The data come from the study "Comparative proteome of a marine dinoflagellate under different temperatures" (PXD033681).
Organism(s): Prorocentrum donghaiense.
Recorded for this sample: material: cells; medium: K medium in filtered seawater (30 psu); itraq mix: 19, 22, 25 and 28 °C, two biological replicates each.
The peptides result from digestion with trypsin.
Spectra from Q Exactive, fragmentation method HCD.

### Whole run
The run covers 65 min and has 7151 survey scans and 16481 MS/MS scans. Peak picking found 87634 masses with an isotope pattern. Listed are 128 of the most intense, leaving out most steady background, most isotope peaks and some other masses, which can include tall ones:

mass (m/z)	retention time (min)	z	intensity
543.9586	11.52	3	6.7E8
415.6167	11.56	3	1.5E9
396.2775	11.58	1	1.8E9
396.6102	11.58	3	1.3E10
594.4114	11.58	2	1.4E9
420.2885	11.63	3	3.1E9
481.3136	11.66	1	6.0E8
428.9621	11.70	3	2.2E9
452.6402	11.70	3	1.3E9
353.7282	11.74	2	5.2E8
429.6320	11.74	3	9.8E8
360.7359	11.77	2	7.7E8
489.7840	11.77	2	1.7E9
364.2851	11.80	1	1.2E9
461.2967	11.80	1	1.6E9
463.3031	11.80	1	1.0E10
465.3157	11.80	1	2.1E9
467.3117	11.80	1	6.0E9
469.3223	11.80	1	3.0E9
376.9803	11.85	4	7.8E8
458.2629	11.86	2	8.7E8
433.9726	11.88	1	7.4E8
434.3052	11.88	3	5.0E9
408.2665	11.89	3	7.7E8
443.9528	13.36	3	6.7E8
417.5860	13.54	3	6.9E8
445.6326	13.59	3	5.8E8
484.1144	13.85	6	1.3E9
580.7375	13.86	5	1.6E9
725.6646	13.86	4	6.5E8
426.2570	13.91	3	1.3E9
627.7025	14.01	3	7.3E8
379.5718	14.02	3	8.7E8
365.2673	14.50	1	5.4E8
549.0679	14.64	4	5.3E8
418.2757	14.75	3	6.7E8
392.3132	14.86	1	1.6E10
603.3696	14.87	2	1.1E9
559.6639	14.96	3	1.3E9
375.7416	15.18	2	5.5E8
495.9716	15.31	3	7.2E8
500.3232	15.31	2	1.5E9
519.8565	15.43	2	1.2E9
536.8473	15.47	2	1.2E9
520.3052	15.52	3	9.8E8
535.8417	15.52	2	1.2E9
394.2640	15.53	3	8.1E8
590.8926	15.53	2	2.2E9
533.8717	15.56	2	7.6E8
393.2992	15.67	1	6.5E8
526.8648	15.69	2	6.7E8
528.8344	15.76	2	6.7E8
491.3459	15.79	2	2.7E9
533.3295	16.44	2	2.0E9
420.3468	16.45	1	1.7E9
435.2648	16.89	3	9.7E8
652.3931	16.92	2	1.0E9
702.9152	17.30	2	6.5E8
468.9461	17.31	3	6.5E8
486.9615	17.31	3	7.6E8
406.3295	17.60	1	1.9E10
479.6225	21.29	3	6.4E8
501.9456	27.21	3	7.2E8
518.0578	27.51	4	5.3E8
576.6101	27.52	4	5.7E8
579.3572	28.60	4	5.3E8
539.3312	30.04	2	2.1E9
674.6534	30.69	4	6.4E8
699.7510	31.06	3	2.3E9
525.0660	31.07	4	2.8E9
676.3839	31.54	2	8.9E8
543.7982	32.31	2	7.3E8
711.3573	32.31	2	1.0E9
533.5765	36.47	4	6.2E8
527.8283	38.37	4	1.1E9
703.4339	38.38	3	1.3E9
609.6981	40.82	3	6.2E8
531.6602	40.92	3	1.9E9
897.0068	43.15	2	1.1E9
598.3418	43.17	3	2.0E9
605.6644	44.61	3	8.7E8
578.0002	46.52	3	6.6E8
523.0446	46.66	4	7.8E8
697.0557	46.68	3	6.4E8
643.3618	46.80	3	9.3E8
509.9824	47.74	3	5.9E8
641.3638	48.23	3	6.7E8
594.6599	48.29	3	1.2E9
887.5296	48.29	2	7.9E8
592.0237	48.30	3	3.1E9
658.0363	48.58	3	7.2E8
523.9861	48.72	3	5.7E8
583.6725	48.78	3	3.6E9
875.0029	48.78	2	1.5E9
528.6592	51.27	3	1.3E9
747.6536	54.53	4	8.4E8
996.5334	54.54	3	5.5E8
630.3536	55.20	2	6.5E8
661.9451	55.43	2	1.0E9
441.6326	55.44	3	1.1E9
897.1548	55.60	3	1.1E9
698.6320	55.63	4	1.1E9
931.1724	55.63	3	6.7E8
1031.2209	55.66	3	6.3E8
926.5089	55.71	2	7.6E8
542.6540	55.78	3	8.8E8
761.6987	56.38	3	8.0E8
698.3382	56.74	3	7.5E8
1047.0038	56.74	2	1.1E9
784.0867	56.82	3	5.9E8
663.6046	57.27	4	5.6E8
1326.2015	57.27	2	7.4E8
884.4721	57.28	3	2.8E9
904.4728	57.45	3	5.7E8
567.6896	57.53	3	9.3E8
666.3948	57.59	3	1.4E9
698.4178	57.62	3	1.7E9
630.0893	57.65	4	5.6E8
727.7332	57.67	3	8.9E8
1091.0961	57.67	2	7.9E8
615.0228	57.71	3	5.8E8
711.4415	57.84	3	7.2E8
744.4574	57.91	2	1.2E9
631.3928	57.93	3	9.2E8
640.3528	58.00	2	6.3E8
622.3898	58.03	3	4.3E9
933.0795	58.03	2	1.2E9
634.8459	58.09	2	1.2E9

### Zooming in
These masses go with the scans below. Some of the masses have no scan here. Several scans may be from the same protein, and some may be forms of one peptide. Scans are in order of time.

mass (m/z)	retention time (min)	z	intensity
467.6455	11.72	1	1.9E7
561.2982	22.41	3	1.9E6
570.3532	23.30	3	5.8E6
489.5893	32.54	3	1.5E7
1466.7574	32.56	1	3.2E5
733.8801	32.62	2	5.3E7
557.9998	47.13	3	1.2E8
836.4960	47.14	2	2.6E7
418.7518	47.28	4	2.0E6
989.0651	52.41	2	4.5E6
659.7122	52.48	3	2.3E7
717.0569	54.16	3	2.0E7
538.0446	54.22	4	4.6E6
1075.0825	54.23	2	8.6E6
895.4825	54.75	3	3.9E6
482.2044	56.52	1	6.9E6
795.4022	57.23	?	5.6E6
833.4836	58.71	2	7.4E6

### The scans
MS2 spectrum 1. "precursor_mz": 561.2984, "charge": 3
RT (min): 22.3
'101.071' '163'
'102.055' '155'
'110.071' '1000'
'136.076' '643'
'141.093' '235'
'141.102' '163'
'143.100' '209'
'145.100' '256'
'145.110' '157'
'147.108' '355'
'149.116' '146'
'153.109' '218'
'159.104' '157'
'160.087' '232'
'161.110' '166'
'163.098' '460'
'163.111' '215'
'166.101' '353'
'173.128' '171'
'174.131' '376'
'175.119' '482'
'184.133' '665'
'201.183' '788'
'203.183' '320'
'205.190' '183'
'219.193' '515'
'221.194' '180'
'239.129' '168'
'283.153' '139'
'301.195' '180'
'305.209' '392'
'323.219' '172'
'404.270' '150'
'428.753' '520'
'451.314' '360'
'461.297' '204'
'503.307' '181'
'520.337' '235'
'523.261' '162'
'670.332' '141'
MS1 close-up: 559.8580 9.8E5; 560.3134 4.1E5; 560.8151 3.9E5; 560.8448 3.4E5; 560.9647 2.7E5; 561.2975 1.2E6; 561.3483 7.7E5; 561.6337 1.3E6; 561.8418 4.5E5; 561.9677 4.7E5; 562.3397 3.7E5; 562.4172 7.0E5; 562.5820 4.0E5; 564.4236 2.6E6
Best hit: SK[iTRAQ8plex]VEYTFGYQR
Match confidence: 0.70
What each peak is:
Q immonium: 101.071
E immonium: 102.055
Y immonium: 136.076
y1: 175.119
b2-NH3: 503.307
b2: 520.337
y4: 523.261
y5: 670.332

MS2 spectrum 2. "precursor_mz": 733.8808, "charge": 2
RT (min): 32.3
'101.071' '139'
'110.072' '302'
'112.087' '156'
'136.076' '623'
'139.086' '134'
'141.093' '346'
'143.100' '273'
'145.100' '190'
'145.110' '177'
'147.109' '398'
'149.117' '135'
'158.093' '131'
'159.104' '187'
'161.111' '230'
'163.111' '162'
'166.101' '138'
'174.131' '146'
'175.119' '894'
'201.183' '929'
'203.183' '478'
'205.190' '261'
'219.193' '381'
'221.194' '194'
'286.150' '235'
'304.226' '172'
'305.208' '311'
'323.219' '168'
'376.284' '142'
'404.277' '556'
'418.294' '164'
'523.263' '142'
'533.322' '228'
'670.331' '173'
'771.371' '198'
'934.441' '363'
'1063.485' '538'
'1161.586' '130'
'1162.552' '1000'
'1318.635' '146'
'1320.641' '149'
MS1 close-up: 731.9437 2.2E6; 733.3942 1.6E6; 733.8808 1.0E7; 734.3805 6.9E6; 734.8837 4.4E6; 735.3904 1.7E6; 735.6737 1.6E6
Best hit: [iTRAQ8plex]-VEYTFGYQR
Match confidence: 0.99
What each peak is:
Q immonium: 101.071
R-NH3 immonium: 112.087
Y immonium: 136.076
y1-NH3: 158.093
y1: 175.119
y2-NH3: 286.150
a1: 376.284
b1: 404.277
y4: 523.263
b2: 533.322
y5: 670.331
y6: 771.371
y7: 934.441
y8: 1063.485

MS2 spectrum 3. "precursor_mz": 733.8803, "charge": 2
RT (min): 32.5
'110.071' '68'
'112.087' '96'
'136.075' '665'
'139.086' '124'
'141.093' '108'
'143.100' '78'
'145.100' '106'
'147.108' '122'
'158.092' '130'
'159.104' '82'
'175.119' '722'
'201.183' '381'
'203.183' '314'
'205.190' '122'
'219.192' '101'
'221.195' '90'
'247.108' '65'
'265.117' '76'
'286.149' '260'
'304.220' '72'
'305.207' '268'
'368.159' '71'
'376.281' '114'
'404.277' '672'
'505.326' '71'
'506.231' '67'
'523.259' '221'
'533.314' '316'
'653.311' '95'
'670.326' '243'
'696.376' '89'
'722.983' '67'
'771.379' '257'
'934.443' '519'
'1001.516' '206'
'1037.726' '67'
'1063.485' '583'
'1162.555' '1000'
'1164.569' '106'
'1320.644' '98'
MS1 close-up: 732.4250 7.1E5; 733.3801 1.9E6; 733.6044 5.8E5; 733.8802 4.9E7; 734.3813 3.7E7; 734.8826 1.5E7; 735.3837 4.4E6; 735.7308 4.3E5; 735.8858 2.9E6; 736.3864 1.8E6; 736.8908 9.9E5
The same precursor as scan 2 and at about the same time. Shared peaks include that scan's b1, b2, y1, y4, y5, y6, y7 and y8.
Best hit: [iTRAQ8plex]-VEYTFGYQR
Match confidence: 0.99
What each peak is:
R-NH3 immonium: 112.087
Y immonium: 136.075
y1-NH3: 158.092
y1: 175.119
int(YT-H2O): 247.108
int(YT): 265.117
y2-NH3: 286.149
int(FGY): 368.159
a1: 376.281
b1: 404.277
a2: 505.326
y4-NH3: 506.231
y4: 523.259
b2: 533.314
y5-NH3: 653.311
y5: 670.326
b3: 696.376
y6: 771.379
y7: 934.443
b6: 1001.516
y8: 1063.485
b7: 1164.569

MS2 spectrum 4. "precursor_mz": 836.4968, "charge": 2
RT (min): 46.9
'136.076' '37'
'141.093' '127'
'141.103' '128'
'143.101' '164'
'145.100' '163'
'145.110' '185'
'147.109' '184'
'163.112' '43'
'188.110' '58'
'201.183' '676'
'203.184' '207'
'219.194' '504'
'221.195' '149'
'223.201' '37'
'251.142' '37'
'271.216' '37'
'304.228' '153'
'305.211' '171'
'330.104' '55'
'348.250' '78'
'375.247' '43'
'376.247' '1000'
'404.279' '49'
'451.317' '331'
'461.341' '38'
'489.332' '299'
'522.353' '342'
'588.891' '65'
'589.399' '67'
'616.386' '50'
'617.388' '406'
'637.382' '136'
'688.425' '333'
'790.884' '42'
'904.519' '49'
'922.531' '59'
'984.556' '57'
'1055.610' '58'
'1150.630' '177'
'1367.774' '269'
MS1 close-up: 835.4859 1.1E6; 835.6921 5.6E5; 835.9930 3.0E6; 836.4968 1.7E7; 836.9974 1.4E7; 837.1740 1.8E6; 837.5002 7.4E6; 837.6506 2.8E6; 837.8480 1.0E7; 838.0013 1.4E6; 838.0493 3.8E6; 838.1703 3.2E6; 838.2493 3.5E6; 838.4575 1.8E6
Best hit: [iTRAQ8plex]-ALQAFSLDAK[iTRAQ8plex]
Match confidence: 0.99
What each peak is:
cleaved tag: 305.211
a1: 348.250
b1: 376.247
y1: 451.317
a2: 461.341
b2: 489.332
y2: 522.353
a3: 589.399
b3: 617.388
y3: 637.382
b4: 688.425
b6-H2O: 904.519
b6: 922.531
y6: 984.556
y7: 1055.610
b8: 1150.630

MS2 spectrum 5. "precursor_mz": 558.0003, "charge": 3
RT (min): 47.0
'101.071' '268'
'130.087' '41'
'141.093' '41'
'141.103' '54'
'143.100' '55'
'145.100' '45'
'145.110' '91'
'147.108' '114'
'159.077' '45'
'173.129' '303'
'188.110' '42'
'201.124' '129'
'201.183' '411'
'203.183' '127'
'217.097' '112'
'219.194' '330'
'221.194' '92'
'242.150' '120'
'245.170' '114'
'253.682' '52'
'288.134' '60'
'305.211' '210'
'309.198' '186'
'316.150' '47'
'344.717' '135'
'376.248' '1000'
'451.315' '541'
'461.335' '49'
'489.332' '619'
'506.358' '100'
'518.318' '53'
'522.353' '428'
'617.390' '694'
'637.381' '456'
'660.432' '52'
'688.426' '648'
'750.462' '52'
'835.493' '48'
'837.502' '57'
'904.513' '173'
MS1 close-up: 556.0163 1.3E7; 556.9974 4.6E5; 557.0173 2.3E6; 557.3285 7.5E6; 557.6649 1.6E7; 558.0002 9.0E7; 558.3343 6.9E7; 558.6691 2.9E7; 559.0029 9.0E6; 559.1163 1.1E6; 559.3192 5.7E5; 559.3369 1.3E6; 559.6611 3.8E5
Same neutral mass as scan 4, in a different charge state and at about the same time. Recurring here: that scan's b1, b2, b3, b4, y1, y2 and y3.
Best hit: [iTRAQ8plex]-ALQAFSLDAK[iTRAQ8plex]
Match confidence: 0.99
What each peak is:
Q immonium: 101.071
int(SL-CO): 173.129
int(SL): 201.124
int(LQ): 242.150
cleaved tag: 305.211
int(SLD): 316.150
b1: 376.248
y1: 451.315
a2: 461.335
b2: 489.332
y2: 522.353
b3: 617.390
y3: 637.381
a4: 660.432
b4: 688.426
y4: 750.462
b5: 835.493
y5: 837.502
b6-H2O: 904.513

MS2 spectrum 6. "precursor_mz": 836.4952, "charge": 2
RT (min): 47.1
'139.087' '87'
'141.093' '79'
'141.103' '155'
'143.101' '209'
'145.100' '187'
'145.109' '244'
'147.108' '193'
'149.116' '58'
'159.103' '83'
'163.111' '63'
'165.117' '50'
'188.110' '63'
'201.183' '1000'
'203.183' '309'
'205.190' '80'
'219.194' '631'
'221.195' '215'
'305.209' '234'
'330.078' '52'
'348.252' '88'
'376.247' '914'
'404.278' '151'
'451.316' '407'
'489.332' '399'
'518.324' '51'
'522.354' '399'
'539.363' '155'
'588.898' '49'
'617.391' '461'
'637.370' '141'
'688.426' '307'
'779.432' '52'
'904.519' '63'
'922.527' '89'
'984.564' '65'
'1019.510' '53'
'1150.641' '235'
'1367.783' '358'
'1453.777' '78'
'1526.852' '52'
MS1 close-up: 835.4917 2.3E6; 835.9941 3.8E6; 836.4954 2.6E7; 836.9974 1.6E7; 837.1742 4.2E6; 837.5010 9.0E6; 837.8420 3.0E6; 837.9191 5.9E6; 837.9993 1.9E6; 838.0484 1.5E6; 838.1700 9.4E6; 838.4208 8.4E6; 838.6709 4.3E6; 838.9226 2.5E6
The same precursor as scan 4 and at about the same time. Shared peaks include scan 4's b2, b3, b4, b6, b8, y1, y2 and y6.
Best hit: [iTRAQ8plex]-ALQAFSLDAK[iTRAQ8plex]
Match confidence: 0.99
What each peak is:
a1: 348.252
b1: 376.247
y1: 451.316
b2: 489.332
y2: 522.354
b3: 617.391
b4: 688.426
b6-H2O: 904.519
b6: 922.527
y6: 984.564
b8: 1150.641

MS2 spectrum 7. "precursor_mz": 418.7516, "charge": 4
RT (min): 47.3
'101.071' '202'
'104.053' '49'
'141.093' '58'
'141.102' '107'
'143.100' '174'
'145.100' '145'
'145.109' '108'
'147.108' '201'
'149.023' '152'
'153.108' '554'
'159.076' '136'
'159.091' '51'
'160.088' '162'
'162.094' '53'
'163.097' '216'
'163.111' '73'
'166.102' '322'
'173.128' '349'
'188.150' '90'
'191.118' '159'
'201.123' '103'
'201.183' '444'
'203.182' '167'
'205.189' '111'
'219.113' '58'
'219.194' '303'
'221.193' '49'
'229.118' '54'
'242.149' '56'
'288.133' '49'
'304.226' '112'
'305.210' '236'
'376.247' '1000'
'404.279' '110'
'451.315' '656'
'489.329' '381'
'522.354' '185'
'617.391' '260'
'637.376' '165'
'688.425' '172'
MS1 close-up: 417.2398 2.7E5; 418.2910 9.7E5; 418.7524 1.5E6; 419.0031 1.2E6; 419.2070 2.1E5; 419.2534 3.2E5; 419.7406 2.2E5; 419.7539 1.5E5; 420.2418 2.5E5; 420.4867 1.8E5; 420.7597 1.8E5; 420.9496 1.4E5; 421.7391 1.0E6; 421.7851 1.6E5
Same neutral mass as scan 6, in a different charge state and at about the same time. The peaks in common include scan 6's b1, b2, b3, b4, y1 and y2.
Best hit: [iTRAQ8plex]-ALQAFSLDAK[iTRAQ8plex]
Match confidence: 0.99
What each peak is:
Q immonium: 101.071
cleaved tag: 305.210
b1: 376.247
y1: 451.315
b2: 489.329
y2: 522.354
b3: 617.391
y3: 637.376
b4: 688.425

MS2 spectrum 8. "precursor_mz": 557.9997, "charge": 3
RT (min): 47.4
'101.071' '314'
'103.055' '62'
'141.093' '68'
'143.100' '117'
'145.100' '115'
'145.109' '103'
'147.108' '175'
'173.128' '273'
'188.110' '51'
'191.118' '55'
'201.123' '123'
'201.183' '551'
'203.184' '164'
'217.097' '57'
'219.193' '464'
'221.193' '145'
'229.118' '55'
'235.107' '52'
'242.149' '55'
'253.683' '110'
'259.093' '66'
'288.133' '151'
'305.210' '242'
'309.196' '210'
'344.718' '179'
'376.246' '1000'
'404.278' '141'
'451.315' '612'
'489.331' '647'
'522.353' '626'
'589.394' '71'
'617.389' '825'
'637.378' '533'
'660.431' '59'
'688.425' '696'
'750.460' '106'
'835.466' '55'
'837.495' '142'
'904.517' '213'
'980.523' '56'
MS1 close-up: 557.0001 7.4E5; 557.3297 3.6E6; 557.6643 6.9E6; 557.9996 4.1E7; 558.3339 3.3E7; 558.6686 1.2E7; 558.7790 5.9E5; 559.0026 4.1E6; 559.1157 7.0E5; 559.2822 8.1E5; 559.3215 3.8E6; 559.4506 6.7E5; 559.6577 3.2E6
Same neutral mass as scan 7, in a different charge state and at about the same time. The peaks in common include scan 7's b1, b2, b3, b4, y1, y2 and y3.
Best hit: [iTRAQ8plex]-ALQAFSLDAK[iTRAQ8plex]
Match confidence: 0.99
What each peak is:
Q immonium: 101.071
int(SL-CO): 173.128
int(SL): 201.123
int(FS-H2O): 217.097
int(LD): 229.118
int(FS): 235.107
int(LQ): 242.149
cleaved tag: 305.210
b1: 376.246
y1: 451.315
b2: 489.331
y2: 522.353
a3: 589.394
b3: 617.389
y3: 637.378
a4: 660.431
b4: 688.425
y4: 750.460
y5: 837.495
b6-H2O: 904.517

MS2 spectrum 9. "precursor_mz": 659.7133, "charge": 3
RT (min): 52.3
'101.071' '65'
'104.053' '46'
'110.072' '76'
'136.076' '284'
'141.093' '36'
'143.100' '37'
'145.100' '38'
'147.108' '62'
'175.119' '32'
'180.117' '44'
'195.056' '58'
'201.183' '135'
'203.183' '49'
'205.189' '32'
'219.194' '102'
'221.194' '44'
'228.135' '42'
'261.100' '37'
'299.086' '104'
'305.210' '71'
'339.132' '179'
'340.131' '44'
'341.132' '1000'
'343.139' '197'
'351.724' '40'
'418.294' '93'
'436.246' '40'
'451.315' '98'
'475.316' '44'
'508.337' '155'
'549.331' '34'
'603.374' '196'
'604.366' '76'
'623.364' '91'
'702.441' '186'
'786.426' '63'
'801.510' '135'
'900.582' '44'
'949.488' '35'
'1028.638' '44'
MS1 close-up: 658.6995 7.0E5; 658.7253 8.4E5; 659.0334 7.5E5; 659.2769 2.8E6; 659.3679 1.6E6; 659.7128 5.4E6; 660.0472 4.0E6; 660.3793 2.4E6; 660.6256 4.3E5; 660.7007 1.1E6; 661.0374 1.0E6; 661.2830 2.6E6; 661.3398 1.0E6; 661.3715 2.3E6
Best hit: [iTRAQ8plex]-IGQVVVQYYDGK[iTRAQ8plex]
Match confidence: 0.99
What each peak is:
Q immonium: 101.071
Y immonium: 136.076
cleaved tag: 305.210
b1: 418.294
y1: 451.315
b2: 475.316
y2: 508.337
b3: 603.374
y3: 623.364
b4: 702.441
y4: 786.426
b5: 801.510
b6: 900.582
y5: 949.488
b7: 1028.638

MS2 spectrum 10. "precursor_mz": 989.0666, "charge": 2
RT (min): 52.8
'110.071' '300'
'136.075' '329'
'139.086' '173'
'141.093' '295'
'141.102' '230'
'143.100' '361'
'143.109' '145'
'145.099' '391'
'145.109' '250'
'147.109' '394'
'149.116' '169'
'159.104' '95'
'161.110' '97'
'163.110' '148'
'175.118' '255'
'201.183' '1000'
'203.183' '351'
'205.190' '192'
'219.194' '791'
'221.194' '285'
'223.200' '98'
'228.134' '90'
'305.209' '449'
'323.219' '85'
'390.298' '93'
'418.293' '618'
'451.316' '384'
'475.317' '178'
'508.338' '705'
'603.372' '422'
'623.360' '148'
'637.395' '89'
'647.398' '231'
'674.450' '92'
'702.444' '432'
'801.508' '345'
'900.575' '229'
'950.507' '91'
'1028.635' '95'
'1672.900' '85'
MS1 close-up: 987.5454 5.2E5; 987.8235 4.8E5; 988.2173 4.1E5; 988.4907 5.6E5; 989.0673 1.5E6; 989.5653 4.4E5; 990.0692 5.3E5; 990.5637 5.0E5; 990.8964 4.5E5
The same neutral mass as scan 9, in a different charge state and at about the same time. Recurring here: scan 9's b3, b4, b5, b6, b7, y1, y2 and y3.
Best hit: [iTRAQ8plex]-IGQVVVQYYDGK[iTRAQ8plex]
Match confidence: 0.99
What each peak is:
Y immonium: 136.075
cleaved tag: 305.209
a1: 390.298
b1: 418.293
y1: 451.316
b2: 475.317
y2: 508.338
b3: 603.372
y3: 623.360
a4: 674.450
b4: 702.444
b5: 801.508
b6: 900.575
b7: 1028.635

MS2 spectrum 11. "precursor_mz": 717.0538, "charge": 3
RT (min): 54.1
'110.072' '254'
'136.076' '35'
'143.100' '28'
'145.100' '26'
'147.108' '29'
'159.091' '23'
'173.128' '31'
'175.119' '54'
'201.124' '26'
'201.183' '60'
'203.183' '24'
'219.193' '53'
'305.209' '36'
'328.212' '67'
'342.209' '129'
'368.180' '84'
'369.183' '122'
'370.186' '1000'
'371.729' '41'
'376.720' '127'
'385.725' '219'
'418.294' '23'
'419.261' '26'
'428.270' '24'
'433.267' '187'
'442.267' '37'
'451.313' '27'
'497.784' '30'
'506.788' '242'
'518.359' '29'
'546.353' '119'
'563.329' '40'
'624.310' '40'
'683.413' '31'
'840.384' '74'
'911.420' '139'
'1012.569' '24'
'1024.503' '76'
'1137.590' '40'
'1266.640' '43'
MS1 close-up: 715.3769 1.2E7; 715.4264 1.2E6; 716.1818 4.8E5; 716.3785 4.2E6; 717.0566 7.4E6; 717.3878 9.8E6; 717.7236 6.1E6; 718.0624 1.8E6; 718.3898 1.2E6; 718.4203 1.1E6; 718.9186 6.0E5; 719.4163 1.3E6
Best hit: [iTRAQ8plex]-QIHSIELIASENFTSR
Match confidence: 0.99
What each peak is:
H immonium: 110.072
int(SI-CO): 173.128
y1: 175.119
int(SI): 201.124
cleaved tag: 305.209
b3^2+: 342.209
b4-H2O^2+: 376.720
b4^2+: 385.725
b1: 433.267
b5^2+: 442.267
b6-H2O^2+: 497.784
b6^2+: 506.788
a2: 518.359
b2: 546.353
b7^2+: 563.329
y5: 624.310
b3: 683.413
y7: 840.384
y8: 911.420
b6: 1012.569
y9: 1024.503
y10: 1137.590
y11: 1266.640

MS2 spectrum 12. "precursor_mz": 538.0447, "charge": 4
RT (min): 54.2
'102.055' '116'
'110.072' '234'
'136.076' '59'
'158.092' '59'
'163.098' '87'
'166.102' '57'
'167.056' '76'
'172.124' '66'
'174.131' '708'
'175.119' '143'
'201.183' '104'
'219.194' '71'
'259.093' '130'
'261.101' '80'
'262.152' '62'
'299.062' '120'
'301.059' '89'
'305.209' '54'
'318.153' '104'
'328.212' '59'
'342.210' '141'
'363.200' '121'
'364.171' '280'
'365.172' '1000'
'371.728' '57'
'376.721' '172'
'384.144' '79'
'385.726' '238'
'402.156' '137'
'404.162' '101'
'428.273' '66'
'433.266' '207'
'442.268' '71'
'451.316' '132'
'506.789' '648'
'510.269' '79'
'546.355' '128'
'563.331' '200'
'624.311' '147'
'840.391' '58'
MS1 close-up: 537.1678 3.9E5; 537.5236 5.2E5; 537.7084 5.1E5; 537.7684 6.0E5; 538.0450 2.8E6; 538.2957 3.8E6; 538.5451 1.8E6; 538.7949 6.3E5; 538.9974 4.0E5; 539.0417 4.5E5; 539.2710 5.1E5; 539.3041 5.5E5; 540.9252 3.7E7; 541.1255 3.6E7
The same neutral mass as scan 11, in a different charge state and at about the same time. Shared peaks include that scan's b3^2+, b4^2+, b5^2+, b6^2+, b7^2+, y1, y5 and y7.
Best hit: [iTRAQ8plex]-QIHSIELIASENFTSR
Match confidence: 0.99
What each peak is:
E immonium: 102.055
H immonium: 110.072
y1-NH3: 158.092
y1: 175.119
y2: 262.152
b3^2+: 342.210
y3: 363.200
b4-H2O^2+: 376.721
b4^2+: 385.726
b1: 433.266
b5^2+: 442.268
b6^2+: 506.789
y4: 510.269
b2: 546.355
b7^2+: 563.331
y5: 624.311
y7: 840.391

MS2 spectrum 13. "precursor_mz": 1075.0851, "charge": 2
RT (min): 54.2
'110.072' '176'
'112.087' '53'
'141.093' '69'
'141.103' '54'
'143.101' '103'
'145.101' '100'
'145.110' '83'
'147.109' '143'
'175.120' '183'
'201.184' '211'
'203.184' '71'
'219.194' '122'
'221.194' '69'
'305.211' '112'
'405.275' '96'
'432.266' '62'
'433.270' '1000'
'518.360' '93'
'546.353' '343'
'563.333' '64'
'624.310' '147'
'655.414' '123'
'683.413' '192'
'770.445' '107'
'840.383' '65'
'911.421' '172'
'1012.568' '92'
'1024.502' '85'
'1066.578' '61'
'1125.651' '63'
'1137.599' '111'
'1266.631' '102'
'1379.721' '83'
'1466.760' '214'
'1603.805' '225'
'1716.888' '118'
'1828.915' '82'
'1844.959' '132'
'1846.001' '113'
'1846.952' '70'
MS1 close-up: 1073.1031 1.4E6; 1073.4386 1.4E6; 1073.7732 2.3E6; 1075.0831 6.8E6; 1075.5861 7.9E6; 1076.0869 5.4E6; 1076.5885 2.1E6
Same neutral mass as scan 12, at another charge and at about the same time. Recurring here: scan 12's b1, b2, y1, y5 and y7.
Best hit: [iTRAQ8plex]-QIHSIELIASENFTSR
Match confidence: 0.90
What each peak is:
H immonium: 110.072
R-NH3 immonium: 112.087
y1: 175.120
cleaved tag: 305.211
a1: 405.275
b1: 433.270
a2: 518.360
b2: 546.353
y5: 624.310
a3: 655.414
b3: 683.413
b4: 770.445
y7: 840.383
y8: 911.421
b6: 1012.568
y9: 1024.502
b7: 1125.651
y10: 1137.599
y11: 1266.631
y12: 1379.721
y14: 1603.805
y15: 1716.888

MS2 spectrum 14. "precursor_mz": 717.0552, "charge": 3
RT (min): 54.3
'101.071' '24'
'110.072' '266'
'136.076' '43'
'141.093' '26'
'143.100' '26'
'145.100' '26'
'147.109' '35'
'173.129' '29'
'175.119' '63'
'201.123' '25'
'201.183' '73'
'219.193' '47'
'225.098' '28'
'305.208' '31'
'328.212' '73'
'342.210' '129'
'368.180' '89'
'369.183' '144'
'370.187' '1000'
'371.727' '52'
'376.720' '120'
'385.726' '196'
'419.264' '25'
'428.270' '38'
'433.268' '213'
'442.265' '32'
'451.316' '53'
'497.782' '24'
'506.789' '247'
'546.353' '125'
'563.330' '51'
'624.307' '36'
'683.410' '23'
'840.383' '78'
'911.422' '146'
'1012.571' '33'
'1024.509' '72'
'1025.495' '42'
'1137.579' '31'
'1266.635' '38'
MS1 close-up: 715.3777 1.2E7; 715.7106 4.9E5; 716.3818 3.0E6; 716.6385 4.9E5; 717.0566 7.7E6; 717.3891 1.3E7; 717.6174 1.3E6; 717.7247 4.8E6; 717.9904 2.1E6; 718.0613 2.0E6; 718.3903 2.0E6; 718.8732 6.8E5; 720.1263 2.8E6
Same precursor as scan 11 and at about the same time. Recurring here: that scan's b7^2+, y1, y5, y7, y8, y9, y10 and y11.
Best hit: [iTRAQ8plex]-QIHSIELIASENFTSR
Match confidence: 0.99
What each peak is:
Q immonium: 101.071
H immonium: 110.072
int(SI-CO): 173.129
y1: 175.119
int(SI): 201.123
int(HS): 225.098
b3^2+: 342.210
b4-H2O^2+: 376.720
b4^2+: 385.726
b1: 433.268
b5^2+: 442.265
b6-H2O^2+: 497.782
b6^2+: 506.789
b2: 546.353
b7^2+: 563.330
y5: 624.307
b3: 683.410
y7: 840.383
y8: 911.422
b6: 1012.571
y9: 1024.509
y10: 1137.579
y11: 1266.635

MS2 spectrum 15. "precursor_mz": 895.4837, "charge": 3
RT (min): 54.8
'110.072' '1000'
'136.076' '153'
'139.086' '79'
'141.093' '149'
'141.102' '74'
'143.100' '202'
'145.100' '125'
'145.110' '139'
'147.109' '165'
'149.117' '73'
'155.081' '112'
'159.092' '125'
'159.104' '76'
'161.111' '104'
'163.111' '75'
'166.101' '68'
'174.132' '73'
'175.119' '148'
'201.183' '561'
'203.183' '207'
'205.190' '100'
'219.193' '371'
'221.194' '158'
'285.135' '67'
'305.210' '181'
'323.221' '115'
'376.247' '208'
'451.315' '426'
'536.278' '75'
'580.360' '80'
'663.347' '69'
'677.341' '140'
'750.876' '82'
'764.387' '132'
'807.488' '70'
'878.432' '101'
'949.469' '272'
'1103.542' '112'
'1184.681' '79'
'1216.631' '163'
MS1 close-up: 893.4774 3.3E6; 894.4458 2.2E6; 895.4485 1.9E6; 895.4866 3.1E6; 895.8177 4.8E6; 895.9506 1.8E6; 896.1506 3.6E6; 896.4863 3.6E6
Best hit: [iTRAQ8plex]-AC[Carbamidomethyl]LDGGAPGLHFYTLNLEK[iTRAQ8plex]
Match confidence: 0.99
What each peak is:
H immonium: 110.072
Y immonium: 136.076
int(PG): 155.081
int(HF): 285.135
cleaved tag: 305.210
b1: 376.247
y1: 451.315
b2: 536.278
y2: 580.360
b11^2+: 677.341
b12^2+: 750.876
b4: 764.387
y4: 807.488
b6: 878.432
b7: 949.469
b9: 1103.542
y7: 1184.681
b10: 1216.631

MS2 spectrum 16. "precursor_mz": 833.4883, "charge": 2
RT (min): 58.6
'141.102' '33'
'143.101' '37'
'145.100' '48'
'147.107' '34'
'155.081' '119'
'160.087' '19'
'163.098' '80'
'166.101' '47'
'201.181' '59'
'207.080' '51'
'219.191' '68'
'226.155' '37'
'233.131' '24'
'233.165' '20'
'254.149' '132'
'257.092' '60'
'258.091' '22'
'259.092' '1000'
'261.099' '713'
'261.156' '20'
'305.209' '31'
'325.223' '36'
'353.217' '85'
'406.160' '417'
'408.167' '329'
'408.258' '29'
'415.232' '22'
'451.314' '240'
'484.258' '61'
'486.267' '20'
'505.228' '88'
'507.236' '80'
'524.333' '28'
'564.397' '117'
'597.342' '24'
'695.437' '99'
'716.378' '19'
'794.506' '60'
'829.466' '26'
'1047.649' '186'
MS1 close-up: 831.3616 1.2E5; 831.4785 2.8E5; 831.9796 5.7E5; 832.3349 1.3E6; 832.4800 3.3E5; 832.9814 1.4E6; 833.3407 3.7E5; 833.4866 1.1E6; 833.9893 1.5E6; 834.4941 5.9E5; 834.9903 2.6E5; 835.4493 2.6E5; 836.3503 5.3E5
Best hit: unidentified

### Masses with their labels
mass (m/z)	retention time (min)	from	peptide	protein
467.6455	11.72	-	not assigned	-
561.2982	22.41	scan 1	SK[iTRAQ8plex]VEYTFGYQR (uncertain)	Uncharacterized protein (A0ABN9WY38), if the peptide is right
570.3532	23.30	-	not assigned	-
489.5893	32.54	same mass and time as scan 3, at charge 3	[iTRAQ8plex]-VEYTFGYQR	Uncharacterized protein (A0ABN9WY38)
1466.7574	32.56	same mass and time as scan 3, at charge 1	[iTRAQ8plex]-VEYTFGYQR	Uncharacterized protein (A0ABN9WY38)
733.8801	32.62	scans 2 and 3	[iTRAQ8plex]-VEYTFGYQR	Uncharacterized protein (A0ABN9WY38)
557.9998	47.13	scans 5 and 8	[iTRAQ8plex]-ALQAFSLDAK[iTRAQ8plex]	a variant or close relative of Serine hydroxymethyltransferase (A0ABN9RD96)
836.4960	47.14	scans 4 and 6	[iTRAQ8plex]-ALQAFSLDAK[iTRAQ8plex]	a variant or close relative of Serine hydroxymethyltransferase (A0ABN9RD96)
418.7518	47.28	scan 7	[iTRAQ8plex]-ALQAFSLDAK[iTRAQ8plex]	a variant or close relative of Serine hydroxymethyltransferase (A0ABN9RD96)
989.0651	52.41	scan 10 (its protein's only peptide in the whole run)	[iTRAQ8plex]-IGQVVVQYYDGK[iTRAQ8plex]	Uncharacterized protein (A0ABN9U0D3) (rests on one peptide)
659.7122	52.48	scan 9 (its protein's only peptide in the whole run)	[iTRAQ8plex]-IGQVVVQYYDGK[iTRAQ8plex]	Uncharacterized protein (A0ABN9U0D3) (rests on one peptide)
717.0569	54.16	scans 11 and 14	[iTRAQ8plex]-QIHSIELIASENFTSR	a variant or close relative of Serine hydroxymethyltransferase (A0ABN9RD96)
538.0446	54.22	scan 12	[iTRAQ8plex]-QIHSIELIASENFTSR	a variant or close relative of Serine hydroxymethyltransferase (A0ABN9RD96)
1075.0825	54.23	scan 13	[iTRAQ8plex]-QIHSIELIASENFTSR	a variant or close relative of Serine hydroxymethyltransferase (A0ABN9RD96)
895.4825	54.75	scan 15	[iTRAQ8plex]-AC[Carbamidomethyl]LDGGAPGLHFYTLNLEK[iTRAQ8plex]	Serine hydroxymethyltransferase (A0ABN9RD96)
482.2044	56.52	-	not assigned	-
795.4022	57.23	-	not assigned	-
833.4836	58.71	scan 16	not assigned	-

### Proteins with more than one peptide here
- Scans 4, 5, 6, 7, 8, 11, 12, 13, 14 and 15: 3 peptides of Serine hydroxymethyltransferase (PCOR1329_LOCUS19714, A0ABN9RD96, Prorocentrum cordatum) or of its close relatives.